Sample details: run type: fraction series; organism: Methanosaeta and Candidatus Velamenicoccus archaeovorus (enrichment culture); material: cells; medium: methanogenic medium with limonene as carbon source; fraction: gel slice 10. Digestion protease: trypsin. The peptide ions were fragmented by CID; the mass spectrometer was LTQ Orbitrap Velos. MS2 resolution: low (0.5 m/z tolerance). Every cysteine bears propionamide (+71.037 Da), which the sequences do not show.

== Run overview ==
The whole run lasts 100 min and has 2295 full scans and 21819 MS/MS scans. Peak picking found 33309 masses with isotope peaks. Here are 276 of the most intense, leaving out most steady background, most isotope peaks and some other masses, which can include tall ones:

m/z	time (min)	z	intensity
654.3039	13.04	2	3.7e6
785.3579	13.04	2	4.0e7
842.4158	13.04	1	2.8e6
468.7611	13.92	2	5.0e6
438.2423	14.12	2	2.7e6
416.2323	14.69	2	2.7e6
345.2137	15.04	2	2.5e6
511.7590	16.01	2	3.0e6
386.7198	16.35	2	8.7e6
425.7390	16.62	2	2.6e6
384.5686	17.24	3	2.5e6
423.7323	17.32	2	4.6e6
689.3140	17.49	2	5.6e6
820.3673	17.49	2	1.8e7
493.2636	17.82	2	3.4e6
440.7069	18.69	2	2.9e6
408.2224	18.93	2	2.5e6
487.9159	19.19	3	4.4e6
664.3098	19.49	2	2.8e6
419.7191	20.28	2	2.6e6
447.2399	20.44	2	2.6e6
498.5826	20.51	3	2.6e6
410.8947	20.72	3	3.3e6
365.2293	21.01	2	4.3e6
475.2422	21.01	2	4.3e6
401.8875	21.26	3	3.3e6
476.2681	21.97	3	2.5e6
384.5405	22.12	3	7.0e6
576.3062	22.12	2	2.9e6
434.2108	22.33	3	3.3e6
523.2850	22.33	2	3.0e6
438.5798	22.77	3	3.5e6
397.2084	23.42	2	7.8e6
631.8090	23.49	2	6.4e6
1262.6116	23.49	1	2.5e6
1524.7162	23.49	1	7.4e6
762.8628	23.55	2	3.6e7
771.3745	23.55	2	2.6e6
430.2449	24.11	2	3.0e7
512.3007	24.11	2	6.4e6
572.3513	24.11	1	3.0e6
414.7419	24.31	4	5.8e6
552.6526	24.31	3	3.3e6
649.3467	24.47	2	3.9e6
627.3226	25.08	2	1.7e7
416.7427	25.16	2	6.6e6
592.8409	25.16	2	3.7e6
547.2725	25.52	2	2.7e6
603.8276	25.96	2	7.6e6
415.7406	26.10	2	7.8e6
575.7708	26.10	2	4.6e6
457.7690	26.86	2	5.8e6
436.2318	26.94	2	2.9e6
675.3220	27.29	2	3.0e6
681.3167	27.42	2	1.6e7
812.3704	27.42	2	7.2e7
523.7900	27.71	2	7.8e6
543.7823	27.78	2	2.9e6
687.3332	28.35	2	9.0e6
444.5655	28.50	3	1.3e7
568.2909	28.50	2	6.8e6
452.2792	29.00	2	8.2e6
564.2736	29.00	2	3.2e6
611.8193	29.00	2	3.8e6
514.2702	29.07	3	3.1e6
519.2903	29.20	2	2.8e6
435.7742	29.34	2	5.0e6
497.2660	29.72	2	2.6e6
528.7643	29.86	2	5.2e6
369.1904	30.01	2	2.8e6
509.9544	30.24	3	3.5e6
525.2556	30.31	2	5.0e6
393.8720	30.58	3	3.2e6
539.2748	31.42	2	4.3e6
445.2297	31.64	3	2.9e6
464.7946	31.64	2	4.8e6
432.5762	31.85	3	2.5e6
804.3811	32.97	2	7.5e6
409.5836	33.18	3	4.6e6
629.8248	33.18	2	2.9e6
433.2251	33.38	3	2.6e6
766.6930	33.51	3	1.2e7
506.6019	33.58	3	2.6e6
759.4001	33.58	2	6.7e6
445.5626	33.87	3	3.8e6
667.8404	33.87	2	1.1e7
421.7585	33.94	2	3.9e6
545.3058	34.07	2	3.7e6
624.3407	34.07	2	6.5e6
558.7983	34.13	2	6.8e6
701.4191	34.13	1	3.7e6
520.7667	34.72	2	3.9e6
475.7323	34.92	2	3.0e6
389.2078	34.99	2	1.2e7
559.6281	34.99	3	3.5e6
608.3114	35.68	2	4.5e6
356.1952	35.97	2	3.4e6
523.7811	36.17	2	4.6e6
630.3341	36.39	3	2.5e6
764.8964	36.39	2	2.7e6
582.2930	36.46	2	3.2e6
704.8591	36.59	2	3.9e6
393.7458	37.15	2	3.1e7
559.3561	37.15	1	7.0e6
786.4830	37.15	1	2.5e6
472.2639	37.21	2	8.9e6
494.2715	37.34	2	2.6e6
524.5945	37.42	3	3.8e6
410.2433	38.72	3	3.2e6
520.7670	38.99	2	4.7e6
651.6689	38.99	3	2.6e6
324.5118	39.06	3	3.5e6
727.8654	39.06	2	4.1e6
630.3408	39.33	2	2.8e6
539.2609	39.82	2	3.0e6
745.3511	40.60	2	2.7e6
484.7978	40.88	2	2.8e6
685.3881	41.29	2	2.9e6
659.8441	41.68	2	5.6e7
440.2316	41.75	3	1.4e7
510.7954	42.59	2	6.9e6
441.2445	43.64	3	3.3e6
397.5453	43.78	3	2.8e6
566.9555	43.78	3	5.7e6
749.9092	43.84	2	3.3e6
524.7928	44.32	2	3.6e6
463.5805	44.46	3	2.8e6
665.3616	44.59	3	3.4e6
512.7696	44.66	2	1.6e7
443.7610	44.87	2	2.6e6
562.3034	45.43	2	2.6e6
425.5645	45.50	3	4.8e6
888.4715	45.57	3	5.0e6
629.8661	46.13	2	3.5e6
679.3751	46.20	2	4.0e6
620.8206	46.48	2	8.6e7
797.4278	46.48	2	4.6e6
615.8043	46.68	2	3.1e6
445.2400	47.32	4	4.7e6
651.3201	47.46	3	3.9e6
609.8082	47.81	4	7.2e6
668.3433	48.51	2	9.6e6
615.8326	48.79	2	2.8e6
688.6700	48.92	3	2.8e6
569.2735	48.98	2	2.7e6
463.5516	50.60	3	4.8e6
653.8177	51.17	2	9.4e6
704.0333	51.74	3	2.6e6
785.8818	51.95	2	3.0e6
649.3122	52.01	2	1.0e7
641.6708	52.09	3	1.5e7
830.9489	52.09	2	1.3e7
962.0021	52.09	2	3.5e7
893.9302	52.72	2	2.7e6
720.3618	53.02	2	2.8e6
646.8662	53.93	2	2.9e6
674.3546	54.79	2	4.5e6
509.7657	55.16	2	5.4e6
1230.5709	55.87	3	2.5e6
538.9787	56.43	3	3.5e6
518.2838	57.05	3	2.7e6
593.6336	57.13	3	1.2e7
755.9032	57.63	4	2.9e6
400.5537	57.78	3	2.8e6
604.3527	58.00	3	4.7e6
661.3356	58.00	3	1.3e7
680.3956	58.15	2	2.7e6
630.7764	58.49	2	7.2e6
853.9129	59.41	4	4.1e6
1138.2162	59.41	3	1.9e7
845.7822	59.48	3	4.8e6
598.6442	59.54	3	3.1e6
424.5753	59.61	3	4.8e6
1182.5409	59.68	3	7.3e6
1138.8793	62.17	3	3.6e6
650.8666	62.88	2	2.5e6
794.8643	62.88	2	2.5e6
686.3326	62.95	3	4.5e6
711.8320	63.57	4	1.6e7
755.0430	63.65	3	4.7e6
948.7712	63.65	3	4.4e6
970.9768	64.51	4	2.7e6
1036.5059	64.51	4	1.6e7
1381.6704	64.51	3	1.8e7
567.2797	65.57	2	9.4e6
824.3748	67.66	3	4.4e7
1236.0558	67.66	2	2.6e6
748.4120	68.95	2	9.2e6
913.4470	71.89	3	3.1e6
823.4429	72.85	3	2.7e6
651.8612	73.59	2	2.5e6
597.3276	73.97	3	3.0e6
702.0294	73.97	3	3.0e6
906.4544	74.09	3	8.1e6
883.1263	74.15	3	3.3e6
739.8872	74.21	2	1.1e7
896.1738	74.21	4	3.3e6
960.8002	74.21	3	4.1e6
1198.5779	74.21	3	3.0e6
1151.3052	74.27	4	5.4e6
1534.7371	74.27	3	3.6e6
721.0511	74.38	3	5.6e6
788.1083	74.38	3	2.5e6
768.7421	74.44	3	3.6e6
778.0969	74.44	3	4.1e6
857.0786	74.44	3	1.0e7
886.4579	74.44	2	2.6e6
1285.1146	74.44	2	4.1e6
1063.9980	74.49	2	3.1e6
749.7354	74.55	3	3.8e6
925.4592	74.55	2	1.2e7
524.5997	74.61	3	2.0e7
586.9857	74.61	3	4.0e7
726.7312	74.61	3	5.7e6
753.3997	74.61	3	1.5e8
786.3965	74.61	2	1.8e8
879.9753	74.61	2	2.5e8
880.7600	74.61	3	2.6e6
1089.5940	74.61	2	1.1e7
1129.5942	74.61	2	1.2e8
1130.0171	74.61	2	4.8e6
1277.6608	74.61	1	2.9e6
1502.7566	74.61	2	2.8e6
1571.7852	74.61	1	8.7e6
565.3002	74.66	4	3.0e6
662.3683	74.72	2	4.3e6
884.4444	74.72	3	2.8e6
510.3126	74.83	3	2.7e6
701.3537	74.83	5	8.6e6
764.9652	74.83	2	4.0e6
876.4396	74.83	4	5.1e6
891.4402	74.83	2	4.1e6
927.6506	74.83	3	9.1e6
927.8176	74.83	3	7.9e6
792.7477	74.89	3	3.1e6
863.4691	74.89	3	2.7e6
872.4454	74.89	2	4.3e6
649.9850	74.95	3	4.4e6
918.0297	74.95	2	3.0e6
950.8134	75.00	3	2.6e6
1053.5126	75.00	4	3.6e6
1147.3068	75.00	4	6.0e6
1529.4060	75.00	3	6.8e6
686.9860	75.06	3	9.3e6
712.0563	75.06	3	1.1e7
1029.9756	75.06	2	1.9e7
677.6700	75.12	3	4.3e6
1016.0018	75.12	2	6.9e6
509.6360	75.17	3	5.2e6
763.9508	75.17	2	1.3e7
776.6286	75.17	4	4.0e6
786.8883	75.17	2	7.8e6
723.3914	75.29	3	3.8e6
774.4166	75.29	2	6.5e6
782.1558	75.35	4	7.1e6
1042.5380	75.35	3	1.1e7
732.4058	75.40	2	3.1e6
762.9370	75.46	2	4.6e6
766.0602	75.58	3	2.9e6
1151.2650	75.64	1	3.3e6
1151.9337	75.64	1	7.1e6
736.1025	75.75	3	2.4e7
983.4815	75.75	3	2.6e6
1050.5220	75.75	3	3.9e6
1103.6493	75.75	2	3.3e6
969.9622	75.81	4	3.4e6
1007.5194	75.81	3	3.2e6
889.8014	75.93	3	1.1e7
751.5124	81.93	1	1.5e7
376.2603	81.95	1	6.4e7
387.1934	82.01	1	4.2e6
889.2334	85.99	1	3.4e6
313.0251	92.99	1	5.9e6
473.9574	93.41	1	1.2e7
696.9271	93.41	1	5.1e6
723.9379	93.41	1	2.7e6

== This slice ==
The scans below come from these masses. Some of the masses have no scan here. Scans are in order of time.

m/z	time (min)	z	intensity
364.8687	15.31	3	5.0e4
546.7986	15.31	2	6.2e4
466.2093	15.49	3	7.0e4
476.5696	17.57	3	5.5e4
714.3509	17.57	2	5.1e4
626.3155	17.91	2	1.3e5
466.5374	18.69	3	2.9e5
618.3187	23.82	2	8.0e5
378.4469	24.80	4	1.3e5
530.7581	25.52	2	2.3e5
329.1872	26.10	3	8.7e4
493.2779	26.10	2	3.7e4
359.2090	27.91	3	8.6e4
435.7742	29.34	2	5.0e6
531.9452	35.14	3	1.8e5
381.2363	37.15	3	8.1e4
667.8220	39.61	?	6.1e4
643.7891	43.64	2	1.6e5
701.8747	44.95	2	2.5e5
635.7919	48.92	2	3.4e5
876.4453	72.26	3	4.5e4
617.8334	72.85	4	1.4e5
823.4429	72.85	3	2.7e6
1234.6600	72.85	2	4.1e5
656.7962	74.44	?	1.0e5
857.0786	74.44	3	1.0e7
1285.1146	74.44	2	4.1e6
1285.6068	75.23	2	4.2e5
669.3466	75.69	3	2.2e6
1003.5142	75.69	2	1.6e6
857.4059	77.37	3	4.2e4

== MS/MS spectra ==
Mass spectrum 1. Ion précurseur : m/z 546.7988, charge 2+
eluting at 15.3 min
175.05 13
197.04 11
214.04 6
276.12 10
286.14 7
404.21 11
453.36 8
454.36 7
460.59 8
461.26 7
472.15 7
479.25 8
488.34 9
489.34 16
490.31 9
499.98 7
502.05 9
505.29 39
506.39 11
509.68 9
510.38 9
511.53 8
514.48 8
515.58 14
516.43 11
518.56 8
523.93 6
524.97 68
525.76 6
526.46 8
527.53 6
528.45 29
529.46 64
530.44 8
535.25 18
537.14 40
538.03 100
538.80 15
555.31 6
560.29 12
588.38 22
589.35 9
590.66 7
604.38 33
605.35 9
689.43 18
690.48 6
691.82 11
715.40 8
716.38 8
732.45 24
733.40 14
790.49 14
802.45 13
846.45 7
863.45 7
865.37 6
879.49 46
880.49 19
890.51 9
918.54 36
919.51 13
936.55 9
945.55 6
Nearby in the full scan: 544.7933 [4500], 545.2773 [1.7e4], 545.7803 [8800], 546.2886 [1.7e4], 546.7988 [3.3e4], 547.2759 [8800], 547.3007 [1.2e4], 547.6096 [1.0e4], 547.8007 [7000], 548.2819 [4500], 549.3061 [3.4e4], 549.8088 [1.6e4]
Ion assignments: [(175.05, "y1"), (404.21, "y3"), (505.29, "y4"), (604.38, "y5"), (732.45, "y6"), (879.49, "y7"), (518.56, "y8^2+"), (214.04, "b2"), (489.34, "b4"), (588.38, "b5"), (689.43, "b6"), (790.49, "b7"), (918.54, "b8"), (286.14, "y2-NH3"), (488.34, "y4-NH3"), (715.40, "y6-NH3"), (461.26, "a4"), (890.51, "a8"), (538.03, "prec-H2O^2+"), (506.39, "y4 iso1"), (589.35, "b5 iso1"), (605.35, "y5 iso1"), (690.48, "b6 iso1"), (733.40, "y6 iso1"), (880.49, "y7 iso1"), (919.51, "b8 iso1")]
Match: GRFQVTTQR
Match probability: 0.99

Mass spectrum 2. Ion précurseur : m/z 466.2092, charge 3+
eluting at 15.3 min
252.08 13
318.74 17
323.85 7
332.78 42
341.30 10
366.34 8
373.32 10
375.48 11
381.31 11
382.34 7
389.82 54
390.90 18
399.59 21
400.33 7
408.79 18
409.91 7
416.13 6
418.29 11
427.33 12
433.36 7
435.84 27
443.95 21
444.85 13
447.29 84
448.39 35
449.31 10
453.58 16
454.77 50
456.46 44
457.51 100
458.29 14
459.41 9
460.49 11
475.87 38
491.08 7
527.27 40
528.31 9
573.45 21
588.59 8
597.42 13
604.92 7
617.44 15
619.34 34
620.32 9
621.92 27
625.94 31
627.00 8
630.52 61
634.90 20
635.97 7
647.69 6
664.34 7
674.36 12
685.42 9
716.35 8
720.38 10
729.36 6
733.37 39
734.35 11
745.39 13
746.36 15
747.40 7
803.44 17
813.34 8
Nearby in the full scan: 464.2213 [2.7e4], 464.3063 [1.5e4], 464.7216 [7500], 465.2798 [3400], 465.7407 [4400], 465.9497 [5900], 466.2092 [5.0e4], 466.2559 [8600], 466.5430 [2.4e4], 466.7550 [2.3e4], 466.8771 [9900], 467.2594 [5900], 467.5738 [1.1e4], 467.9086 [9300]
Ion assignments: [(447.29, "y4"), (619.34, "y6"), (733.37, "y7"), (435.84, "y8^2+"), (573.45, "y10^2+"), (630.52, "y11^2+"), (252.08, "b2"), (527.27, "b4"), (664.34, "b5"), (332.78, "b5^2+"), (389.82, "b6^2+"), (418.29, "b7^2+"), (475.87, "b8^2+"), (597.42, "b10^2+"), (625.94, "b11^2+"), (716.35, "y7-NH3"), (460.49, "prec-H2O^3+"), (448.39, "y4 iso1"), (528.31, "b4 iso1"), (620.32, "y6 iso1"), (734.35, "y7 iso1")]
Match: HNFQHNGDWGGK
Match probability: 0.99

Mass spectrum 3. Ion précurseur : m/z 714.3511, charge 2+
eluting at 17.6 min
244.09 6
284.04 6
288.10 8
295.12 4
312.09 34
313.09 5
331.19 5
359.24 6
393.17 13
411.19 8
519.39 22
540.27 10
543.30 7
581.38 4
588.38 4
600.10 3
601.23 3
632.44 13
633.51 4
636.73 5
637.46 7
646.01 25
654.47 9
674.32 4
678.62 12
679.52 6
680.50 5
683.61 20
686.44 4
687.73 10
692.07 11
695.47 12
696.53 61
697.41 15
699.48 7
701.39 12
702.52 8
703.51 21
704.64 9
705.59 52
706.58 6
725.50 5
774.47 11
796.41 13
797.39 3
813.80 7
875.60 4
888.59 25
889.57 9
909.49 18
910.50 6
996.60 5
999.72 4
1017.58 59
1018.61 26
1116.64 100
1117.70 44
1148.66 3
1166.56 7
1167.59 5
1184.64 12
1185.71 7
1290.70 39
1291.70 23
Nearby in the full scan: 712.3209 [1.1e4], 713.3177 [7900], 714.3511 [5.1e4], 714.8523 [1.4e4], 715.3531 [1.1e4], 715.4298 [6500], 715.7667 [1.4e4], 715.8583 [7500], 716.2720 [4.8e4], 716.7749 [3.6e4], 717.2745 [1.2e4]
Ion assignments: [(244.09, "y2"), (331.19, "y3"), (519.39, "y5"), (632.44, "y6"), (703.51, "y7"), (774.47, "y8"), (888.59, "y9"), (1017.58, "y10"), (1116.64, "y11"), (1290.70, "y12"), (646.01, "y12^2+"), (312.09, "b2"), (411.19, "b3"), (540.27, "b4"), (654.47, "b5"), (725.50, "b6"), (796.41, "b7"), (909.49, "b8"), (996.60, "b9"), (1184.64, "b11"), (686.44, "y7-NH3"), (999.72, "y10-H2O"), (295.12, "b2-NH3"), (393.17, "b3-H2O"), (1166.56, "b11-H2O"), (705.59, "prec-H2O^2+"), (633.51, "y6 iso1"), (704.64, "y7 iso1"), (797.39, "b7 iso1"), (889.57, "y9 iso1"), (910.50, "b8 iso1"), (1018.61, "y10 iso1"), (1117.70, "y11 iso1"), (1185.71, "b11 iso1"), (1291.70, "y12 iso1")]
Match: HCVENAALSTSPK
Match probability: 0.99

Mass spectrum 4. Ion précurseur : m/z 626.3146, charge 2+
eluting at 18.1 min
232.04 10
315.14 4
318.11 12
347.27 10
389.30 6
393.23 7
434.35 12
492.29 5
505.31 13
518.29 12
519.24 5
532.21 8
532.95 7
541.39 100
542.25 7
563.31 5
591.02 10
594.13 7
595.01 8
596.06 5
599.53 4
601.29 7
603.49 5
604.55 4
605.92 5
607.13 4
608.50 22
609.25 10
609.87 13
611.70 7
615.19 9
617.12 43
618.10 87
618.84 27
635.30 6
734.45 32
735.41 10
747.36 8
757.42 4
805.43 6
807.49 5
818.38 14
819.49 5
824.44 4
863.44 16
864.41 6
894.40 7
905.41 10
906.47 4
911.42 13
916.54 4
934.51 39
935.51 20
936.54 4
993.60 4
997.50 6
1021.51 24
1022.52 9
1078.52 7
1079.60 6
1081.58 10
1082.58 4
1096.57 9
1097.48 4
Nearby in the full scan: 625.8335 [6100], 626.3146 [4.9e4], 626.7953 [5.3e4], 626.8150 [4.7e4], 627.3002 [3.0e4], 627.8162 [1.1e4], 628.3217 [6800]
Ion assignments: [(347.27, "y3"), (434.35, "y4"), (505.31, "y5"), (734.45, "y7"), (863.44, "y8"), (934.51, "y9"), (1081.58, "y10"), (541.39, "y10^2+"), (591.02, "y11^2+"), (318.11, "b3"), (389.30, "b4"), (518.29, "b5"), (747.36, "b7"), (818.38, "b8"), (905.41, "b9"), (916.54, "y9-H2O"), (601.29, "b6-H2O"), (617.12, "prec-H2O^2+"), (519.24, "b5 iso1"), (735.41, "y7 iso1"), (819.49, "b8 iso1"), (864.41, "y8 iso1"), (906.47, "b9 iso1"), (935.51, "y9 iso1"), (1082.58, "y10 iso1")]
Match: AVM[Oxidation]AETQASSLK
Match probability: 0.99

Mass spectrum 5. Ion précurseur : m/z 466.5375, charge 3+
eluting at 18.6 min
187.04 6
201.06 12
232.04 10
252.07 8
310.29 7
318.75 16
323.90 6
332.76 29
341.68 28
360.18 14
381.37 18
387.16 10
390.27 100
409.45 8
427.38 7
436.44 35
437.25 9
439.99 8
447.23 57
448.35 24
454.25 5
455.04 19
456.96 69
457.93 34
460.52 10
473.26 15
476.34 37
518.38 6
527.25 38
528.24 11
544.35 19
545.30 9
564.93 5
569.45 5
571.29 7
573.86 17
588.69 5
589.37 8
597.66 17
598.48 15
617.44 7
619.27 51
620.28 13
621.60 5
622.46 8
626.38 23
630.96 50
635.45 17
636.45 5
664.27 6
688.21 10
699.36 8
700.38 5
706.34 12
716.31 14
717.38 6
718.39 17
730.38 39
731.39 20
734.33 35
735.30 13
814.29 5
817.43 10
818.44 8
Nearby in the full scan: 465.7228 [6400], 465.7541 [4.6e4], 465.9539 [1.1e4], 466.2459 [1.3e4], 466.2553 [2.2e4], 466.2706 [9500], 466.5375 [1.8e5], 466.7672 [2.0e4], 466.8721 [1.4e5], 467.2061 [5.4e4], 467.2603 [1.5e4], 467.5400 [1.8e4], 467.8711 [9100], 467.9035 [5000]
Compared with scan 2, this peptide measures about 0.98 Da heavier. Shared peaks include scan 2's b6^2+, b8^2+, b10^2+, b11^2+, y4, y6, y10^2+ and y11^2+.
Ion assignments: [(447.23, "y4"), (619.27, "y6"), (310.29, "y6^2+"), (734.33, "y7"), (436.44, "y8^2+"), (573.86, "y10^2+"), (630.96, "y11^2+"), (252.07, "b2"), (527.25, "b4"), (664.27, "b5"), (332.76, "b5^2+"), (390.27, "b6^2+"), (476.34, "b8^2+"), (569.45, "b9^2+"), (597.66, "b10^2+"), (626.38, "b11^2+"), (187.04, "y2-NH3"), (544.35, "y5-H2O"), (448.35, "y4 iso1"), (528.24, "b4 iso1"), (545.30, "y5-H2O iso1"), (620.28, "y6 iso1"), (735.30, "y7 iso1")]
Match: HNFQHN[Deamidated]GDWGGK
Match probability: 0.99

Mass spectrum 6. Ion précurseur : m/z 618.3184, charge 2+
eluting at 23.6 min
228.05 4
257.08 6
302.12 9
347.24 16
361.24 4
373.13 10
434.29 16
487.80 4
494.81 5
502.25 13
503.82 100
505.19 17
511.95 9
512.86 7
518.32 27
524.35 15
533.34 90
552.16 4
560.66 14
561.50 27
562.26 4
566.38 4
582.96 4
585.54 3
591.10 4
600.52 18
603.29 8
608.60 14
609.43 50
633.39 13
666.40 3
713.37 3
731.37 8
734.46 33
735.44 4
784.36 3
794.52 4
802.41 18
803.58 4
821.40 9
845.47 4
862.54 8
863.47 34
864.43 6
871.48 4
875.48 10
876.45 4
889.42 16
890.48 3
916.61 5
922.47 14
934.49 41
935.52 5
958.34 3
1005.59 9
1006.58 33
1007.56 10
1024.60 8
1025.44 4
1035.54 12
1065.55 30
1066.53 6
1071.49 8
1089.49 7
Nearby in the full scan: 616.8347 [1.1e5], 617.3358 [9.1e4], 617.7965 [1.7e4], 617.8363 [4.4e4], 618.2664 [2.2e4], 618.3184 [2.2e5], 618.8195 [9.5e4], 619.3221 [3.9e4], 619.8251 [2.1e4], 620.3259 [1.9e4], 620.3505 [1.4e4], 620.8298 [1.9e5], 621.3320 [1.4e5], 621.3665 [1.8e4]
Against scan 4, this peptide measures about 15.99 Da lighter. Recurring here: scan 4's y3, y4, y5, y7, y8 and y9. Moved by the same mass: that scan's b3 to 302.12, b4 to 373.13, b5 to 502.25, b7 to 731.37, b8 to 802.41.
Ion assignments: [(347.24, "y3"), (434.29, "y4"), (505.19, "y5"), (633.39, "y6"), (734.46, "y7"), (863.47, "y8"), (934.49, "y9"), (1065.55, "y10"), (533.34, "y10^2+"), (582.96, "y11^2+"), (302.12, "b3"), (373.13, "b4"), (502.25, "b5"), (603.29, "b6"), (731.37, "b7"), (802.41, "b8"), (889.42, "b9"), (1089.49, "b11"), (845.47, "y8-H2O"), (524.35, "y10-H2O^2+"), (713.37, "b7-H2O"), (784.36, "b8-H2O"), (871.48, "b9-H2O"), (1071.49, "b11-H2O"), (609.43, "prec-H2O^2+"), (735.44, "y7 iso1"), (803.58, "b8 iso1"), (864.43, "y8 iso1"), (890.48, "b9 iso1"), (935.52, "y9 iso1"), (1066.53, "y10 iso1")]
Match: AVMAETQASSLK
Match probability: 0.99

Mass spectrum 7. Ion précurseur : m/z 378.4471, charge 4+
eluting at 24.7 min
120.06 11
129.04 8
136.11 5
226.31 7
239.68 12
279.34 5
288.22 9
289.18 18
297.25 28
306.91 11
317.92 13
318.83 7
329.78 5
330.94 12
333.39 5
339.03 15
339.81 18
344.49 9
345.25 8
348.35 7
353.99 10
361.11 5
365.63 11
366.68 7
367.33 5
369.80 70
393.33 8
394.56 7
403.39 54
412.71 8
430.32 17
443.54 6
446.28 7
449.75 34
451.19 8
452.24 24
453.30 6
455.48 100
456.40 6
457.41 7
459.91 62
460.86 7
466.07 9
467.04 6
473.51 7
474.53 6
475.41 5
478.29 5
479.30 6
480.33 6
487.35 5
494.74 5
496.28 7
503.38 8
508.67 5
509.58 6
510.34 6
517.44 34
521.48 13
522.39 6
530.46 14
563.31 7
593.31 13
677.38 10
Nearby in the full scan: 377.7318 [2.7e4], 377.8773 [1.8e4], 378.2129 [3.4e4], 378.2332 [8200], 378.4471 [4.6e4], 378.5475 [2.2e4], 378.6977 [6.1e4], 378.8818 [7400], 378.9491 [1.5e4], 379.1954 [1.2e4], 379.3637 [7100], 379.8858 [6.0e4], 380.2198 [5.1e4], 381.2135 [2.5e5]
Ion assignments: no assignments
Match: no peptide assigned

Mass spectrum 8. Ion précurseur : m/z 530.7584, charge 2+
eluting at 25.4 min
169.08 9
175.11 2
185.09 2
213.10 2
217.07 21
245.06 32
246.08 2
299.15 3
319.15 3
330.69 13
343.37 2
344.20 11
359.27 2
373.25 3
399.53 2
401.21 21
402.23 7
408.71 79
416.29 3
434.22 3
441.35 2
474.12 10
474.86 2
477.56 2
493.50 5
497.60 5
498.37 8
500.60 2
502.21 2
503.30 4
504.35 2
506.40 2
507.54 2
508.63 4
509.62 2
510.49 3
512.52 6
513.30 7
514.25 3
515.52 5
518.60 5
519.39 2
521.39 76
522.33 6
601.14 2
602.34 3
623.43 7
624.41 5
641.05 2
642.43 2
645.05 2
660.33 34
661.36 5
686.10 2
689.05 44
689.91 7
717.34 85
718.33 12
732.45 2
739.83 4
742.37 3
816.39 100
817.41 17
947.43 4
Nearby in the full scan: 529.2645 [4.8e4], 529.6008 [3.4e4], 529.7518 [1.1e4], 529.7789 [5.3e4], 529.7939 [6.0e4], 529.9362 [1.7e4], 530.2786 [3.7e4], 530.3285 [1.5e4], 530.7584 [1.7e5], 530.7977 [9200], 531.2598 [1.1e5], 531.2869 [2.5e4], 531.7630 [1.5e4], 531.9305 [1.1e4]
Ion assignments: [(175.11, "y1"), (319.15, "y3"), (434.22, "y4"), (660.33, "y6"), (330.69, "y6^2+"), (717.34, "y7"), (359.27, "y7^2+"), (816.39, "y8"), (408.71, "y8^2+"), (947.43, "y9"), (474.12, "y9^2+"), (245.06, "b2"), (344.20, "b3"), (401.21, "b4"), (498.37, "b5"), (742.37, "b7"), (416.29, "y4-H2O"), (217.07, "a2"), (373.25, "a4"), (521.39, "prec-H2O^2+"), (402.23, "b4 iso1"), (661.36, "y6 iso1"), (718.33, "y7 iso1"), (817.41, "y8 iso1")]
Match: IMVGPEDSGR
Match probability: 0.99

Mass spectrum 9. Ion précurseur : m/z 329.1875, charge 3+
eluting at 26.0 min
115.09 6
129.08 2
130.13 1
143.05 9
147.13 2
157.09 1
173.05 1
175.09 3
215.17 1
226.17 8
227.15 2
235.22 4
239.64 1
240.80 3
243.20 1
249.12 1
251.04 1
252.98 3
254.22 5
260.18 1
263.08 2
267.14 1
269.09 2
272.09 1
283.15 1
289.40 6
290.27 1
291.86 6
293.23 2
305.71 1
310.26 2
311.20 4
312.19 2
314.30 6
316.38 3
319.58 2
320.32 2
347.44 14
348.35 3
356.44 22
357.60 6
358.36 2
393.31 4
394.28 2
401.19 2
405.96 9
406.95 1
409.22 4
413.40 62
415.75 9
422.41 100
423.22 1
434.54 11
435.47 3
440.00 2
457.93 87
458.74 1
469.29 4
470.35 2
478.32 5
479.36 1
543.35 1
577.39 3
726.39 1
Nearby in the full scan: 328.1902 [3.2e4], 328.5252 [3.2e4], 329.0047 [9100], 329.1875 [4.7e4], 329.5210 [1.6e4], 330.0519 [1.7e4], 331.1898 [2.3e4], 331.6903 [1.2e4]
Ion assignments: [(478.32, "y4"), (577.39, "y5"), (289.40, "y5^2+"), (422.41, "y7^2+"), (457.93, "y8^2+"), (143.05, "b2"), (409.22, "b4"), (129.08, "y1-H2O"), (314.30, "y3-NH3"), (413.40, "y7-H2O^2+"), (254.22, "b3-H2O"), (115.09, "a2"), (479.36, "y4 iso1")]
Match: AAEHVFALK
Match probability: 0.99

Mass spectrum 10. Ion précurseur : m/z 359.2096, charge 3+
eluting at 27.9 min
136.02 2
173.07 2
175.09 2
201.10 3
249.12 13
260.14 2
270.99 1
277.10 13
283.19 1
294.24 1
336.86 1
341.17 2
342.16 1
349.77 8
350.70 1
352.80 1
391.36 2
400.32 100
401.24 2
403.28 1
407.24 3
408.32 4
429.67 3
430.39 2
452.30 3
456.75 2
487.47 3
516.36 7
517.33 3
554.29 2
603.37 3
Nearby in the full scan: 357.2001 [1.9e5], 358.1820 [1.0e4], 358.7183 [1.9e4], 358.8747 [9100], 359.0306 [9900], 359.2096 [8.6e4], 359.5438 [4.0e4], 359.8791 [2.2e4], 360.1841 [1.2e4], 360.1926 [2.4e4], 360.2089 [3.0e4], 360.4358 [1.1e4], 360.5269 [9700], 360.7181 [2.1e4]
Ion assignments: [(400.32, "y8^2+"), (277.10, "b2"), (249.12, "a2")]
Match: YLPDLAAGKK
Match probability: 0.90

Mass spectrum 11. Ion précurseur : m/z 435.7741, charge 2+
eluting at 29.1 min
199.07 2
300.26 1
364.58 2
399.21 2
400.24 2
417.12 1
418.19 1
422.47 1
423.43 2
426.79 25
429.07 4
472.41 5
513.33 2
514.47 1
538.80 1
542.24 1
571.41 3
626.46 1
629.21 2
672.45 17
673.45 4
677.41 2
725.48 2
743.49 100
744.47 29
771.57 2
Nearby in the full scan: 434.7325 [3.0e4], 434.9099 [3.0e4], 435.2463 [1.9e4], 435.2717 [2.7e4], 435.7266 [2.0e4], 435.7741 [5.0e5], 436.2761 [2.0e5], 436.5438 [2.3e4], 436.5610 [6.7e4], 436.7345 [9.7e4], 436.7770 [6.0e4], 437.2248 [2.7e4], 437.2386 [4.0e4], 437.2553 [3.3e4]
Ion assignments: no assignments
Match: no peptide assigned

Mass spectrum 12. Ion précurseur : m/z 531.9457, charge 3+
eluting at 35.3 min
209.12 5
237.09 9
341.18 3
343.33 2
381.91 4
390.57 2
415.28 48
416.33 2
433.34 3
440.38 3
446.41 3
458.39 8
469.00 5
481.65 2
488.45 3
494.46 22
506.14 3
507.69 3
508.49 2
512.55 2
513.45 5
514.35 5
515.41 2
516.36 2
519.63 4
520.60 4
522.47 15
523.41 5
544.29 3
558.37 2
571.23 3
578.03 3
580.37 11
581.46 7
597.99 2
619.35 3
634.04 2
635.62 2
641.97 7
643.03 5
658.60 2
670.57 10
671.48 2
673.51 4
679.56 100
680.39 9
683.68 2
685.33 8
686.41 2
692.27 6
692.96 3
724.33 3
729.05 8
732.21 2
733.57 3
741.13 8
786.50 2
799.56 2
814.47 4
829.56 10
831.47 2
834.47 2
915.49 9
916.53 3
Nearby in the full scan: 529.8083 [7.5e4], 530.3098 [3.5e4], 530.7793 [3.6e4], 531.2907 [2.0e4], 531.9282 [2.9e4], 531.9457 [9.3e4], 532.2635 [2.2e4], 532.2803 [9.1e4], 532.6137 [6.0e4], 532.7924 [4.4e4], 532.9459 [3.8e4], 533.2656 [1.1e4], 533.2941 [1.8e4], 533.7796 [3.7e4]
Ion assignments: [(341.18, "y3"), (440.38, "y4"), (571.23, "y5"), (685.33, "y6"), (814.47, "y7"), (915.49, "y8"), (458.39, "y8^2+"), (729.05, "y13^2+"), (237.09, "b2"), (433.34, "b4"), (580.37, "b5"), (670.57, "y12-H2O^2+"), (415.28, "b4-H2O"), (679.56, "y12^2+ or b6"), (416.33, "b4-H2O iso1"), (686.41, "y6 iso1"), (916.53, "y8 iso1")]
Match: HVPVFVTENMVGHK
Match probability: 0.99

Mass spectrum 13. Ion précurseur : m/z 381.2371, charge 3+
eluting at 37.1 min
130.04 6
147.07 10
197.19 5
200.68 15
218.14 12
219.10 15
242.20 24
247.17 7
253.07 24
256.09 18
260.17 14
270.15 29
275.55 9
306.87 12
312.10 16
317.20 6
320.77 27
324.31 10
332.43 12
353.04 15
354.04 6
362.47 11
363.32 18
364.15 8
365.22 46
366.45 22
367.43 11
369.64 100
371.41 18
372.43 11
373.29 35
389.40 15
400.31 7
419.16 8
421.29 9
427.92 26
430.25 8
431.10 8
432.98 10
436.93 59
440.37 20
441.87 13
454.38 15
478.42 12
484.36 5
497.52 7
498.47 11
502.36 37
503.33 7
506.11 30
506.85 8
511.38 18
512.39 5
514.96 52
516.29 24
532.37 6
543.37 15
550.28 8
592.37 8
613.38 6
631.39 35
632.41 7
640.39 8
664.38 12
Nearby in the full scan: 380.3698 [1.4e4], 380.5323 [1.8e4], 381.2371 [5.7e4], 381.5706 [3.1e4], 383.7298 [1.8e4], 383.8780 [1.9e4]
Ion assignments: [(147.07, "y1"), (260.17, "y2"), (373.29, "y3"), (502.36, "y4"), (631.39, "y5"), (436.93, "y7^2+"), (514.96, "y8^2+"), (270.15, "b2"), (511.38, "b4"), (256.09, "b4^2+"), (640.39, "b5"), (320.77, "b5^2+"), (441.87, "b7^2+"), (498.47, "b8^2+"), (484.36, "y4-H2O"), (613.38, "y5-H2O"), (365.22, "b3-H2O"), (247.17, "b4-H2O^2+"), (242.20, "a2 or y2-H2O"), (503.33, "y4 iso1"), (512.39, "b4 iso1"), (632.41, "y5 iso1")]
Match: IRLQEELLK
Match probability: 0.99

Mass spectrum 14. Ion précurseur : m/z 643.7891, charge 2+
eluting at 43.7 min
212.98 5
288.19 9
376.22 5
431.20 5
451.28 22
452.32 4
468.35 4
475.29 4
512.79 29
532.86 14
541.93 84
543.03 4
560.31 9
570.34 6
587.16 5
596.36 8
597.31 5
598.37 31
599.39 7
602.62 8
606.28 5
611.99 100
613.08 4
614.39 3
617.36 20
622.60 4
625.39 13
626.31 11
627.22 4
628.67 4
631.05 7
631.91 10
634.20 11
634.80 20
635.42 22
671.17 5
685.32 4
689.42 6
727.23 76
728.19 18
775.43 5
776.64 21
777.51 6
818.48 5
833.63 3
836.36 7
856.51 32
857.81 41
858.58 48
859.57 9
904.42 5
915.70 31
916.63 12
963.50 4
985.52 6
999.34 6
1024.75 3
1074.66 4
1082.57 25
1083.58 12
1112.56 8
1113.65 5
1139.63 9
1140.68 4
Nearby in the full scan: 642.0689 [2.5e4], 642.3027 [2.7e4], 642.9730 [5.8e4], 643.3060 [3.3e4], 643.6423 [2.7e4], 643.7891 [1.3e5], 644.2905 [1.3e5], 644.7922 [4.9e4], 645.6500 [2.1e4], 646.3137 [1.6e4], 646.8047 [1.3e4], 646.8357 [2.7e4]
Ion assignments: [(288.19, "y2"), (451.28, "y3"), (598.37, "y4"), (727.23, "y5"), (856.51, "y6"), (985.52, "y7"), (1082.57, "y8"), (541.93, "y8^2+"), (1139.63, "y9"), (570.34, "y9^2+"), (431.20, "b4"), (560.31, "b5"), (689.42, "b6"), (836.36, "b7"), (999.34, "b8"), (1112.56, "b9"), (532.86, "y8-H2O^2+"), (818.48, "b7-H2O"), (634.80, "prec-H2O^2+"), (452.32, "y3 iso1"), (599.39, "y4 iso1"), (728.19, "y5 iso1"), (1083.58, "y8 iso1"), (1113.65, "b9 iso1"), (1140.68, "y9 iso1")]
Match: M[Oxidation]GPEEEFYLR
Match probability: 0.99

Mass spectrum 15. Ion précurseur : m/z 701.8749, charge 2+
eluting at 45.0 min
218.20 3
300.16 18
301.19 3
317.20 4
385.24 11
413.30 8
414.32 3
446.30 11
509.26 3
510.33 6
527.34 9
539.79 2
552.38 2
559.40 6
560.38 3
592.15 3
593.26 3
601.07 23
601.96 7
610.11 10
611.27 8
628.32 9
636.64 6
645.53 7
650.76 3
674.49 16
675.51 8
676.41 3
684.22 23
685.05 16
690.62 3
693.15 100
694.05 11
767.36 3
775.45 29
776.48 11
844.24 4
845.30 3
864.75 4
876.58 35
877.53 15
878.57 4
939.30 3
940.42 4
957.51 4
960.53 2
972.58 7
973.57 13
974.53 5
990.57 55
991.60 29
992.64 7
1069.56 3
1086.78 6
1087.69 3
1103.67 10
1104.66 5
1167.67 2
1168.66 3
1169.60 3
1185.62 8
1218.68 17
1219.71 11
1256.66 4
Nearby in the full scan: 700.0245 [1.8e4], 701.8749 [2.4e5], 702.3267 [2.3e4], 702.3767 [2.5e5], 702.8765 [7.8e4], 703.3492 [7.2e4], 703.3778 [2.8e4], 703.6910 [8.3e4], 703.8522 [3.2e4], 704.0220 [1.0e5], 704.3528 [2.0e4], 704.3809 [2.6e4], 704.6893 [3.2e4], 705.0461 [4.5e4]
Ion assignments: [(218.20, "y2"), (317.20, "y3"), (446.30, "y4"), (559.40, "y5"), (674.49, "y6"), (775.45, "y7"), (876.58, "y8"), (990.57, "y9"), (1103.67, "y10"), (552.38, "y10^2+"), (1218.68, "y11"), (610.11, "y11^2+"), (645.53, "y12^2+"), (300.16, "b3"), (413.30, "b4"), (527.34, "b5"), (628.32, "b6"), (957.51, "b9"), (1185.62, "b11"), (1256.66, "b12"), (972.58, "y9-H2O"), (973.57, "y9-NH3"), (601.07, "y11-H2O^2+"), (509.26, "b5-H2O"), (510.33, "b5-NH3"), (940.42, "b9-NH3"), (1069.56, "b10-NH3"), (1167.67, "b11-H2O"), (1168.66, "b11-NH3"), (385.24, "a4"), (693.15, "prec-H2O^2+"), (414.32, "b4 iso1"), (560.38, "y5 iso1"), (675.51, "y6 iso1"), (776.48, "y7 iso1"), (877.53, "y8 iso1"), (974.53, "y9-NH3 iso1"), (991.60, "y9 iso1"), (1104.66, "y10 iso1"), (1169.60, "b11-NH3 iso1"), (1219.71, "y11 iso1")]
Match: LADLNTTDLEVAK
Match probability: 0.99

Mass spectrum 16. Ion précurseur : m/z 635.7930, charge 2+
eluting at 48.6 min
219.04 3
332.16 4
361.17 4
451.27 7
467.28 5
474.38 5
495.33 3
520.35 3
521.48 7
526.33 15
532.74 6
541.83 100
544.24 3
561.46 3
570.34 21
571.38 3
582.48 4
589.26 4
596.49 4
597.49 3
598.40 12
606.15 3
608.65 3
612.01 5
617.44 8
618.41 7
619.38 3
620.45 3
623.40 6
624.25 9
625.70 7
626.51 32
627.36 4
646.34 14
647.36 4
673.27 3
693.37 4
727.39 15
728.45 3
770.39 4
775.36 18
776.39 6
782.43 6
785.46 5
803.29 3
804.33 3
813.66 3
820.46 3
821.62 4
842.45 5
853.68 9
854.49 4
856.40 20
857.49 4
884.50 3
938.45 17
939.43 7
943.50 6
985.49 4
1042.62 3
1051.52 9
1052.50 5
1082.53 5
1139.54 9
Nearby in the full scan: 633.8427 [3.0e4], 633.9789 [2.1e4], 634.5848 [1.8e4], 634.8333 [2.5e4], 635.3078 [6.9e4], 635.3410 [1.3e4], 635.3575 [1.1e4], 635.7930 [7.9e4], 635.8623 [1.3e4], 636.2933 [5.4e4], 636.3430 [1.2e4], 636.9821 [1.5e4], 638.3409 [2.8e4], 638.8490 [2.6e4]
Against scan 14, this peptide measures about 15.99 Da lighter. Recurring here: that scan's y4, y5, y6, y7, y8, y8^2+, y9 and y9^2+. Moved by the same mass: that scan's b5 to 544.24, b6 to 673.27, b7 to 820.46.
Ion assignments: [(451.27, "y3"), (598.40, "y4"), (727.39, "y5"), (856.40, "y6"), (985.49, "y7"), (1082.53, "y8"), (541.83, "y8^2+"), (1139.54, "y9"), (570.34, "y9^2+"), (544.24, "b5"), (673.27, "b6"), (820.46, "b7"), (526.33, "b5-H2O"), (626.51, "prec-H2O^2+"), (728.45, "y5 iso1"), (857.49, "y6 iso1")]
Match: MGPEEEFYLR
Match probability: 0.99

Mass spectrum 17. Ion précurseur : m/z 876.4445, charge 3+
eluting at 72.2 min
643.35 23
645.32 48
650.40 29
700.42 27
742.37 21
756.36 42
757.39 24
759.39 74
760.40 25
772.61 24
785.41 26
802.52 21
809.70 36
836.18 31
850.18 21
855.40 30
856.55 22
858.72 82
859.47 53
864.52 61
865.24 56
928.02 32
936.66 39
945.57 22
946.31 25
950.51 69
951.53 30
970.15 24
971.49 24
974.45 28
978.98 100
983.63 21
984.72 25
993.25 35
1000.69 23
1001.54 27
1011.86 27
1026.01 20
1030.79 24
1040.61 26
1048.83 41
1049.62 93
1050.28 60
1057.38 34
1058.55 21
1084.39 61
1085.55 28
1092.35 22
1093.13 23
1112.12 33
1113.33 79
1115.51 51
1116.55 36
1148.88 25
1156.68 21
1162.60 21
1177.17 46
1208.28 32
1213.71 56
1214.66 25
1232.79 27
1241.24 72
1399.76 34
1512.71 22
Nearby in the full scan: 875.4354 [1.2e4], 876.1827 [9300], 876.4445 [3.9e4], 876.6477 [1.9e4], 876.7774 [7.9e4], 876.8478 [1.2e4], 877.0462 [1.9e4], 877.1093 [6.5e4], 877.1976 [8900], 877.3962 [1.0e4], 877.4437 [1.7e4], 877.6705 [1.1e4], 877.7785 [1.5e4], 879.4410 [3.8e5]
Ion assignments: [(645.32, "y5"), (759.39, "y6"), (1001.54, "y8"), (1115.51, "y9"), (772.61, "y13^2+"), (936.66, "y16^2+"), (993.25, "y17^2+"), (1057.38, "y18^2+"), (1156.68, "y20^2+"), (643.35, "b6"), (756.36, "b7"), (971.49, "b9"), (1213.71, "b11"), (1399.76, "b13"), (700.42, "b13^2+"), (1512.71, "b14"), (1113.33, "b20^2+"), (1177.17, "b21^2+"), (1241.24, "b22^2+"), (742.37, "y6-NH3"), (757.39, "b7 iso1"), (760.40, "y6 iso1"), (1116.55, "y9 iso1"), (1214.66, "b11 iso1")]
Match: ALMQAQLNTLEGEINELNNQQQK
Match probability: 0.99

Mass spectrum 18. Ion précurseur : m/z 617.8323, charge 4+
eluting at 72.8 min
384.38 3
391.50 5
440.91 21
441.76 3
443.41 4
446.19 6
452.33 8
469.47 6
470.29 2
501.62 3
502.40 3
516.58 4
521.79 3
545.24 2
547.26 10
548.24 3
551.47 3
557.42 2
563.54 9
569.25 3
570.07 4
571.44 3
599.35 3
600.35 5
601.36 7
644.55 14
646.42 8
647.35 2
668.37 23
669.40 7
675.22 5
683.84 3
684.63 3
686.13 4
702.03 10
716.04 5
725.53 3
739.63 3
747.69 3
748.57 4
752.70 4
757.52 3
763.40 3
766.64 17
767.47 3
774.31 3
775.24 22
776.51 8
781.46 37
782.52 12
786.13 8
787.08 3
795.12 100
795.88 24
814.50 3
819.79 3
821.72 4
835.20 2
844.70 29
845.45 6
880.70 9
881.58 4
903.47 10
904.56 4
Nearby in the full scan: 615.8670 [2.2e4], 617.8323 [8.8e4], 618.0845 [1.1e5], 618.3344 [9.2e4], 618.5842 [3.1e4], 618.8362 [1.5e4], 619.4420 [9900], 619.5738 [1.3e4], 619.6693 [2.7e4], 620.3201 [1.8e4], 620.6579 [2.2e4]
Ion assignments: [(446.19, "y4"), (547.26, "y5"), (646.42, "y6"), (903.47, "y8"), (452.33, "y8^2+"), (644.55, "y12^2+"), (702.03, "y13^2+"), (766.64, "y14^2+"), (795.12, "y15^2+"), (844.70, "y16^2+"), (668.37, "b7"), (781.46, "b8"), (440.91, "b9^2+"), (763.40, "b8-H2O"), (548.24, "y5 iso1"), (647.35, "y6 iso1"), (669.40, "b7 iso1"), (782.52, "b8 iso1"), (904.56, "y8 iso1")]
Match: VLVADGLLVGEDPTSVQEVTDLAK
Match probability: 0.99

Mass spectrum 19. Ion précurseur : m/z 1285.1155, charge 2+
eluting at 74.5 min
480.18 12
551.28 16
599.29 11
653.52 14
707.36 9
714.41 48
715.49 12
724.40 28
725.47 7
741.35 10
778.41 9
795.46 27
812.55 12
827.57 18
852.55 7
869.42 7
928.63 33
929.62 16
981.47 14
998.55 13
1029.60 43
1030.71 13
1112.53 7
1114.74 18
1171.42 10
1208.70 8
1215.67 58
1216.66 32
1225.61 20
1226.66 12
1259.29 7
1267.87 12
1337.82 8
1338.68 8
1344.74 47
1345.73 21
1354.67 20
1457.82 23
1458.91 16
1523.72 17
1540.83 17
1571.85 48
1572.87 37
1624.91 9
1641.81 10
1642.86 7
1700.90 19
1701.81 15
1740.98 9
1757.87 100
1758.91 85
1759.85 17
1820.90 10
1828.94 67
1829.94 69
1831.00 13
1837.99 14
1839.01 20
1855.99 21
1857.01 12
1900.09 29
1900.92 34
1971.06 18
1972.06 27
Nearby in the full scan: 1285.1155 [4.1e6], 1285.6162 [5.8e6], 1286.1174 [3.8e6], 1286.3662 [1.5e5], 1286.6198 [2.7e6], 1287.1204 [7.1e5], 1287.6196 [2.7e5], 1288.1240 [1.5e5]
Ion assignments: [(480.18, "y4"), (551.28, "y5"), (714.41, "y6"), (827.57, "y7"), (928.63, "y8"), (1029.60, "y9"), (1215.67, "y10"), (1344.74, "y11"), (1457.82, "y12"), (1571.85, "y13"), (1700.90, "y14"), (1757.87, "y15"), (1828.94, "y16"), (1900.09, "y17"), (1971.06, "y18"), (1114.74, "y20^2+"), (1171.42, "y21^2+"), (599.29, "b5"), (741.35, "b7"), (812.55, "b8"), (869.42, "b9"), (998.55, "b10"), (1112.53, "b11"), (1225.61, "b12"), (1354.67, "b13"), (1540.83, "b14"), (1641.81, "b15"), (1855.99, "b17"), (1740.98, "y15-NH3"), (724.40, "b7-NH3"), (795.46, "b8-NH3"), (852.55, "b9-NH3"), (981.47, "b10-NH3"), (1208.70, "b12-NH3"), (1523.72, "b14-NH3"), (1837.99, "b17-H2O"), (1839.01, "b17-NH3"), (715.49, "y6 iso1"), (725.47, "b7-NH3 iso1"), (929.62, "y8 iso1"), (1030.71, "y9 iso1"), (1216.66, "y10 iso1"), (1226.66, "b12 iso1"), (1345.73, "y11 iso1"), (1458.91, "y12 iso1"), (1572.87, "y13 iso1"), (1642.86, "b15 iso1"), (1701.81, "y14 iso1"), (1758.91, "y15 iso1"), (1829.94, "y16 iso1"), (1857.01, "b17 iso1"), (1900.92, "y17 iso1"), (1972.06, "y18 iso1")]
Match: NNLQEAAAGENLEWTTLYADFAK
Match probability: 0.99

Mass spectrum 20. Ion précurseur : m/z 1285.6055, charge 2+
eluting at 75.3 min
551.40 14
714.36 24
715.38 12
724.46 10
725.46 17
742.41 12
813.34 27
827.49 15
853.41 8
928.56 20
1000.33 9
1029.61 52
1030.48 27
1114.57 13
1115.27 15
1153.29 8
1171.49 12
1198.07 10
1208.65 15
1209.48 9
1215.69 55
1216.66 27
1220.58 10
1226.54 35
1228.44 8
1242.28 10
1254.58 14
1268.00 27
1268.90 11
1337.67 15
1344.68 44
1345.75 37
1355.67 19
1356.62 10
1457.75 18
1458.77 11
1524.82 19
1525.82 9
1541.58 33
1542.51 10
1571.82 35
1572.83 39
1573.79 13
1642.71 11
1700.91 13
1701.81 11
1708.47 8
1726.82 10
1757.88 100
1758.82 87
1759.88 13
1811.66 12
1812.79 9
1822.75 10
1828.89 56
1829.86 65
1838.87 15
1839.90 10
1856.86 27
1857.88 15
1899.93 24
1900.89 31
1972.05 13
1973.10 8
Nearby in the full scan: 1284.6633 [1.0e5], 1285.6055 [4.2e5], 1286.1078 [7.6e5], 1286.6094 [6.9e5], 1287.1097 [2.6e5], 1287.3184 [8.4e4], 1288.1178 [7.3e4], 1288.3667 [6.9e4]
Ion assignments: [(551.40, "y5"), (714.36, "y6"), (827.49, "y7"), (928.56, "y8"), (1029.61, "y9"), (1215.69, "y10"), (1344.68, "y11"), (1457.75, "y12"), (1571.82, "y13"), (1700.91, "y14"), (1757.88, "y15"), (1828.89, "y16"), (1899.93, "y17"), (1114.57, "y20^2+"), (742.41, "b7"), (813.34, "b8"), (1226.54, "b12"), (1355.67, "b13"), (1541.58, "b14"), (1642.71, "b15"), (1856.86, "b17"), (724.46, "b7-H2O"), (725.46, "b7-NH3"), (853.41, "b9-NH3"), (1208.65, "b12-H2O"), (1337.67, "b13-H2O"), (1726.82, "b16-NH3"), (1838.87, "b17-H2O"), (715.38, "y6 iso1"), (1030.48, "y9 iso1"), (1209.48, "b12-H2O iso1"), (1216.66, "y10 iso1"), (1345.75, "y11 iso1"), (1356.62, "b13 iso1"), (1458.77, "y12 iso1"), (1542.51, "b14 iso1"), (1572.83, "y13 iso1"), (1701.81, "y14 iso1"), (1758.82, "y15 iso1"), (1829.86, "y16 iso1"), (1857.88, "b17 iso1"), (1900.89, "y17 iso1")]
Match: NN[Deamidated]LQEAAAGENLEWTTLYADFAK
Match probability: 0.45
Could also be: N[Deamidated]NLQEAAAGENLEWTTLYADFAK [0.20]; NNLQ[Deamidated]EAAAGENLEWTTLYADFAK [0.20]

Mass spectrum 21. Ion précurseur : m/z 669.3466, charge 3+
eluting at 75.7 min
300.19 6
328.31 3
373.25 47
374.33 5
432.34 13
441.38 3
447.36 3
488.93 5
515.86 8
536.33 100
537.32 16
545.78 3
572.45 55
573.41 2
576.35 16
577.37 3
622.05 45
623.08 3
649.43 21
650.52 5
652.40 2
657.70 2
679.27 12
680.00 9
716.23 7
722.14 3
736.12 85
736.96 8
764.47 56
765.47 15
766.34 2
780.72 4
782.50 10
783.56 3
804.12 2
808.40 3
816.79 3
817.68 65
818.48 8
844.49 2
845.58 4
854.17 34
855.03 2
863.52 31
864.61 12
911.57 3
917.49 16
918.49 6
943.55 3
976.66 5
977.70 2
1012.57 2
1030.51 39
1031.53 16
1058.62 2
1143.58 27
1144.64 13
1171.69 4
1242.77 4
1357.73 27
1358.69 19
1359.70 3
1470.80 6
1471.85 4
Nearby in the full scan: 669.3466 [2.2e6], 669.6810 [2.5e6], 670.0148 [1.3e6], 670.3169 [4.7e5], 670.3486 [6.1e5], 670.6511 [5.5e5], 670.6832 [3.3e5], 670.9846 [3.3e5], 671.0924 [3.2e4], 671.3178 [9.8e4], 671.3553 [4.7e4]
Ion assignments: [(373.25, "y3"), (536.33, "y4"), (649.43, "y5"), (764.47, "y6"), (863.52, "y7"), (432.34, "y7^2+"), (976.66, "y8"), (488.93, "y8^2+"), (716.23, "y12^2+"), (780.72, "y13^2+"), (854.17, "y14^2+"), (300.19, "b2"), (447.36, "b3"), (576.35, "b4"), (917.49, "b7"), (1030.51, "b8"), (515.86, "b8^2+"), (1143.58, "b9"), (572.45, "b9^2+"), (1242.77, "b10"), (622.05, "b10^2+"), (1357.73, "b11"), (679.27, "b11^2+"), (1470.80, "b12"), (736.12, "b12^2+"), (817.68, "b13^2+"), (1012.57, "b8-H2O"), (374.33, "y3 iso1"), (537.32, "y4 iso1"), (577.37, "b4 iso1"), (650.52, "y5 iso1"), (765.47, "y6 iso1"), (864.61, "y7 iso1"), (918.49, "b7 iso1"), (977.70, "y8 iso1"), (1031.53, "b8 iso1"), (1144.64, "b9 iso1"), (1358.69, "b11 iso1"), (1471.85, "b12 iso1")]
Match: LWFEPDEIIVDLYPTR
Match probability: 0.99

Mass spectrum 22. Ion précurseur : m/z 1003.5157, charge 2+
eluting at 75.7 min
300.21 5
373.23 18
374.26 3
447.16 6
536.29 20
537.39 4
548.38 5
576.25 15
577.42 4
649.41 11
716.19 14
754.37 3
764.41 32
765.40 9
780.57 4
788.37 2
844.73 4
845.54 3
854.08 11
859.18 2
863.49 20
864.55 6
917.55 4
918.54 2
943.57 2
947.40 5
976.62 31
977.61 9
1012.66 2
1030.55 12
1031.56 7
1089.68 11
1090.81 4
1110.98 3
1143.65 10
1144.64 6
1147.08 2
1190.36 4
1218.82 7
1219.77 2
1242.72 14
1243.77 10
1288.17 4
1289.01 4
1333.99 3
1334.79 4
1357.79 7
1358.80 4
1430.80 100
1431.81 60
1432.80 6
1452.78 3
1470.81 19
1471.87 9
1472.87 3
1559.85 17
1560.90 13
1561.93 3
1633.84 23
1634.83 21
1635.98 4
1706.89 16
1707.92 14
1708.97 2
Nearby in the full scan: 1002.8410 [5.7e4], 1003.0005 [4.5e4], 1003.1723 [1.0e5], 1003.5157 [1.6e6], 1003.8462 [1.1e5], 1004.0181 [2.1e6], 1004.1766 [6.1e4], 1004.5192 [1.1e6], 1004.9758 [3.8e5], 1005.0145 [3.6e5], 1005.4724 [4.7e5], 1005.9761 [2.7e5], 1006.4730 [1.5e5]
The same neutral mass as scan 21, in a different charge state and at about the same time. Shared peaks include scan 21's y4, y5, y6, y7, y8, y12^2+, y13^2+ and y14^2+.
Ion assignments: [(373.23, "y3"), (536.29, "y4"), (649.41, "y5"), (764.41, "y6"), (863.49, "y7"), (976.62, "y8"), (1089.68, "y9"), (1218.82, "y10"), (1430.80, "y12"), (716.19, "y12^2+"), (1559.85, "y13"), (780.57, "y13^2+"), (1706.89, "y14"), (854.08, "y14^2+"), (300.21, "b2"), (447.16, "b3"), (576.25, "b4"), (788.37, "b6"), (917.55, "b7"), (1030.55, "b8"), (1143.65, "b9"), (1242.72, "b10"), (1357.79, "b11"), (1470.81, "b12"), (1633.84, "b13"), (1012.66, "b8-H2O"), (1452.78, "b12-H2O"), (548.38, "a4"), (374.26, "y3 iso1"), (537.39, "y4 iso1"), (577.42, "b4 iso1"), (765.40, "y6 iso1"), (864.55, "y7 iso1"), (918.54, "b7 iso1"), (977.61, "y8 iso1"), (1031.56, "b8 iso1"), (1090.81, "y9 iso1"), (1144.64, "b9 iso1"), (1219.77, "y10 iso1"), (1243.77, "b10 iso1"), (1358.80, "b11 iso1"), (1431.81, "y12 iso1"), (1471.87, "b12 iso1"), (1560.90, "y13 iso1"), (1634.83, "b13 iso1"), (1707.92, "y14 iso1")]
Match: LWFEPDEIIVDLYPTR
Match probability: 0.99

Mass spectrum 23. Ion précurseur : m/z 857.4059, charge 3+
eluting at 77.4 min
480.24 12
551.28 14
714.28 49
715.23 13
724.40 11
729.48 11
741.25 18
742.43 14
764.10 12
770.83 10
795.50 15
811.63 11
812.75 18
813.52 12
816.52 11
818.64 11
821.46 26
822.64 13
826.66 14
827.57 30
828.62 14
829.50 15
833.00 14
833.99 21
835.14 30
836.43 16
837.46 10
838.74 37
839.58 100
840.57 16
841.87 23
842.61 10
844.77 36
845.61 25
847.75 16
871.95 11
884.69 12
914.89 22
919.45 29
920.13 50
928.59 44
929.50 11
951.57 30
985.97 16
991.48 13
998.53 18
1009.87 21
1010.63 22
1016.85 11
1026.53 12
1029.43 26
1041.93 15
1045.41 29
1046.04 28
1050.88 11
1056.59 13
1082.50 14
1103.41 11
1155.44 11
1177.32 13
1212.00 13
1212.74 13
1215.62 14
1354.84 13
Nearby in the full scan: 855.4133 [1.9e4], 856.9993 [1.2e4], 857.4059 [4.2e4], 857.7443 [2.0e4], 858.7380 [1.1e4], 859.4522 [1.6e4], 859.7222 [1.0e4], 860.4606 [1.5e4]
Ion assignments: [(480.24, "y4"), (551.28, "y5"), (714.28, "y6"), (827.57, "y7"), (928.59, "y8"), (1029.43, "y9"), (1215.62, "y10"), (729.48, "y12^2+"), (914.89, "y16^2+"), (985.97, "y18^2+"), (1050.88, "y19^2+"), (741.25, "b7"), (998.53, "b10"), (1354.84, "b13"), (770.83, "b14^2+"), (821.46, "b15^2+"), (871.95, "b16^2+"), (1103.41, "b20^2+"), (724.40, "b7-NH3"), (715.23, "y6 iso1"), (828.62, "y7 iso1"), (929.50, "y8 iso1")]
Match: NNLQEAAAGENLEWTTLYADFAK picked at isotope +1
Match probability: 0.35
Could also be: N[Deamidated]NLQEAAAGENLEWTTLYADFAK [0.30]; NN[Deamidated]LQEAAAGENLEWTTLYADFAK [0.15]

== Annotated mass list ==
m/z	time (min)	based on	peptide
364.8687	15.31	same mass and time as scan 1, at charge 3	GRFQVTTQR
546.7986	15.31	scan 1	GRFQVTTQR
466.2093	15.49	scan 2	HNFQHNGDWGGK
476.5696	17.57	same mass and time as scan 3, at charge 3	HCVENAALSTSPK
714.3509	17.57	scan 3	HCVENAALSTSPK
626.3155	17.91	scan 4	AVM[Oxidation]AETQASSLK
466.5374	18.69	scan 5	HNFQHN[Deamidated]GDWGGK
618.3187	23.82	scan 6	AVMAETQASSLK
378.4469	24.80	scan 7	unknown
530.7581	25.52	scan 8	IMVGPEDSGR
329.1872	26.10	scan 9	AAEHVFALK
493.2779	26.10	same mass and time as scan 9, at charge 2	AAEHVFALK
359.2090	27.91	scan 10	YLPDLAAGKK
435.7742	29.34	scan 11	unknown
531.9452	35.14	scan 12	HVPVFVTENMVGHK
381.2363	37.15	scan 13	IRLQEELLK
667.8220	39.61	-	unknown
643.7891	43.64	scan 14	M[Oxidation]GPEEEFYLR
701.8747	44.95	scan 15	LADLNTTDLEVAK
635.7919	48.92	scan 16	MGPEEEFYLR
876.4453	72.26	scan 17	ALMQAQLNTLEGEINELNNQQQK
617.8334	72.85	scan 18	VLVADGLLVGEDPTSVQEVTDLAK
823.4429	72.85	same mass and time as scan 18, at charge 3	VLVADGLLVGEDPTSVQEVTDLAK
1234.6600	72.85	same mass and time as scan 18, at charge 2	VLVADGLLVGEDPTSVQEVTDLAK
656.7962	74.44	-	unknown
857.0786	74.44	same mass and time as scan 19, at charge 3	NNLQEAAAGENLEWTTLYADFAK
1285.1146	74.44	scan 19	NNLQEAAAGENLEWTTLYADFAK
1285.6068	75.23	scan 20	NN[Deamidated]LQEAAAGENLEWTTLYADFAK (site uncertain)
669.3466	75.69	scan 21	LWFEPDEIIVDLYPTR
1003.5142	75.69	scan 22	LWFEPDEIIVDLYPTR
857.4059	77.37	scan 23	NNLQEAAAGENLEWTTLYADFAK picked at isotope +1 (only a guess)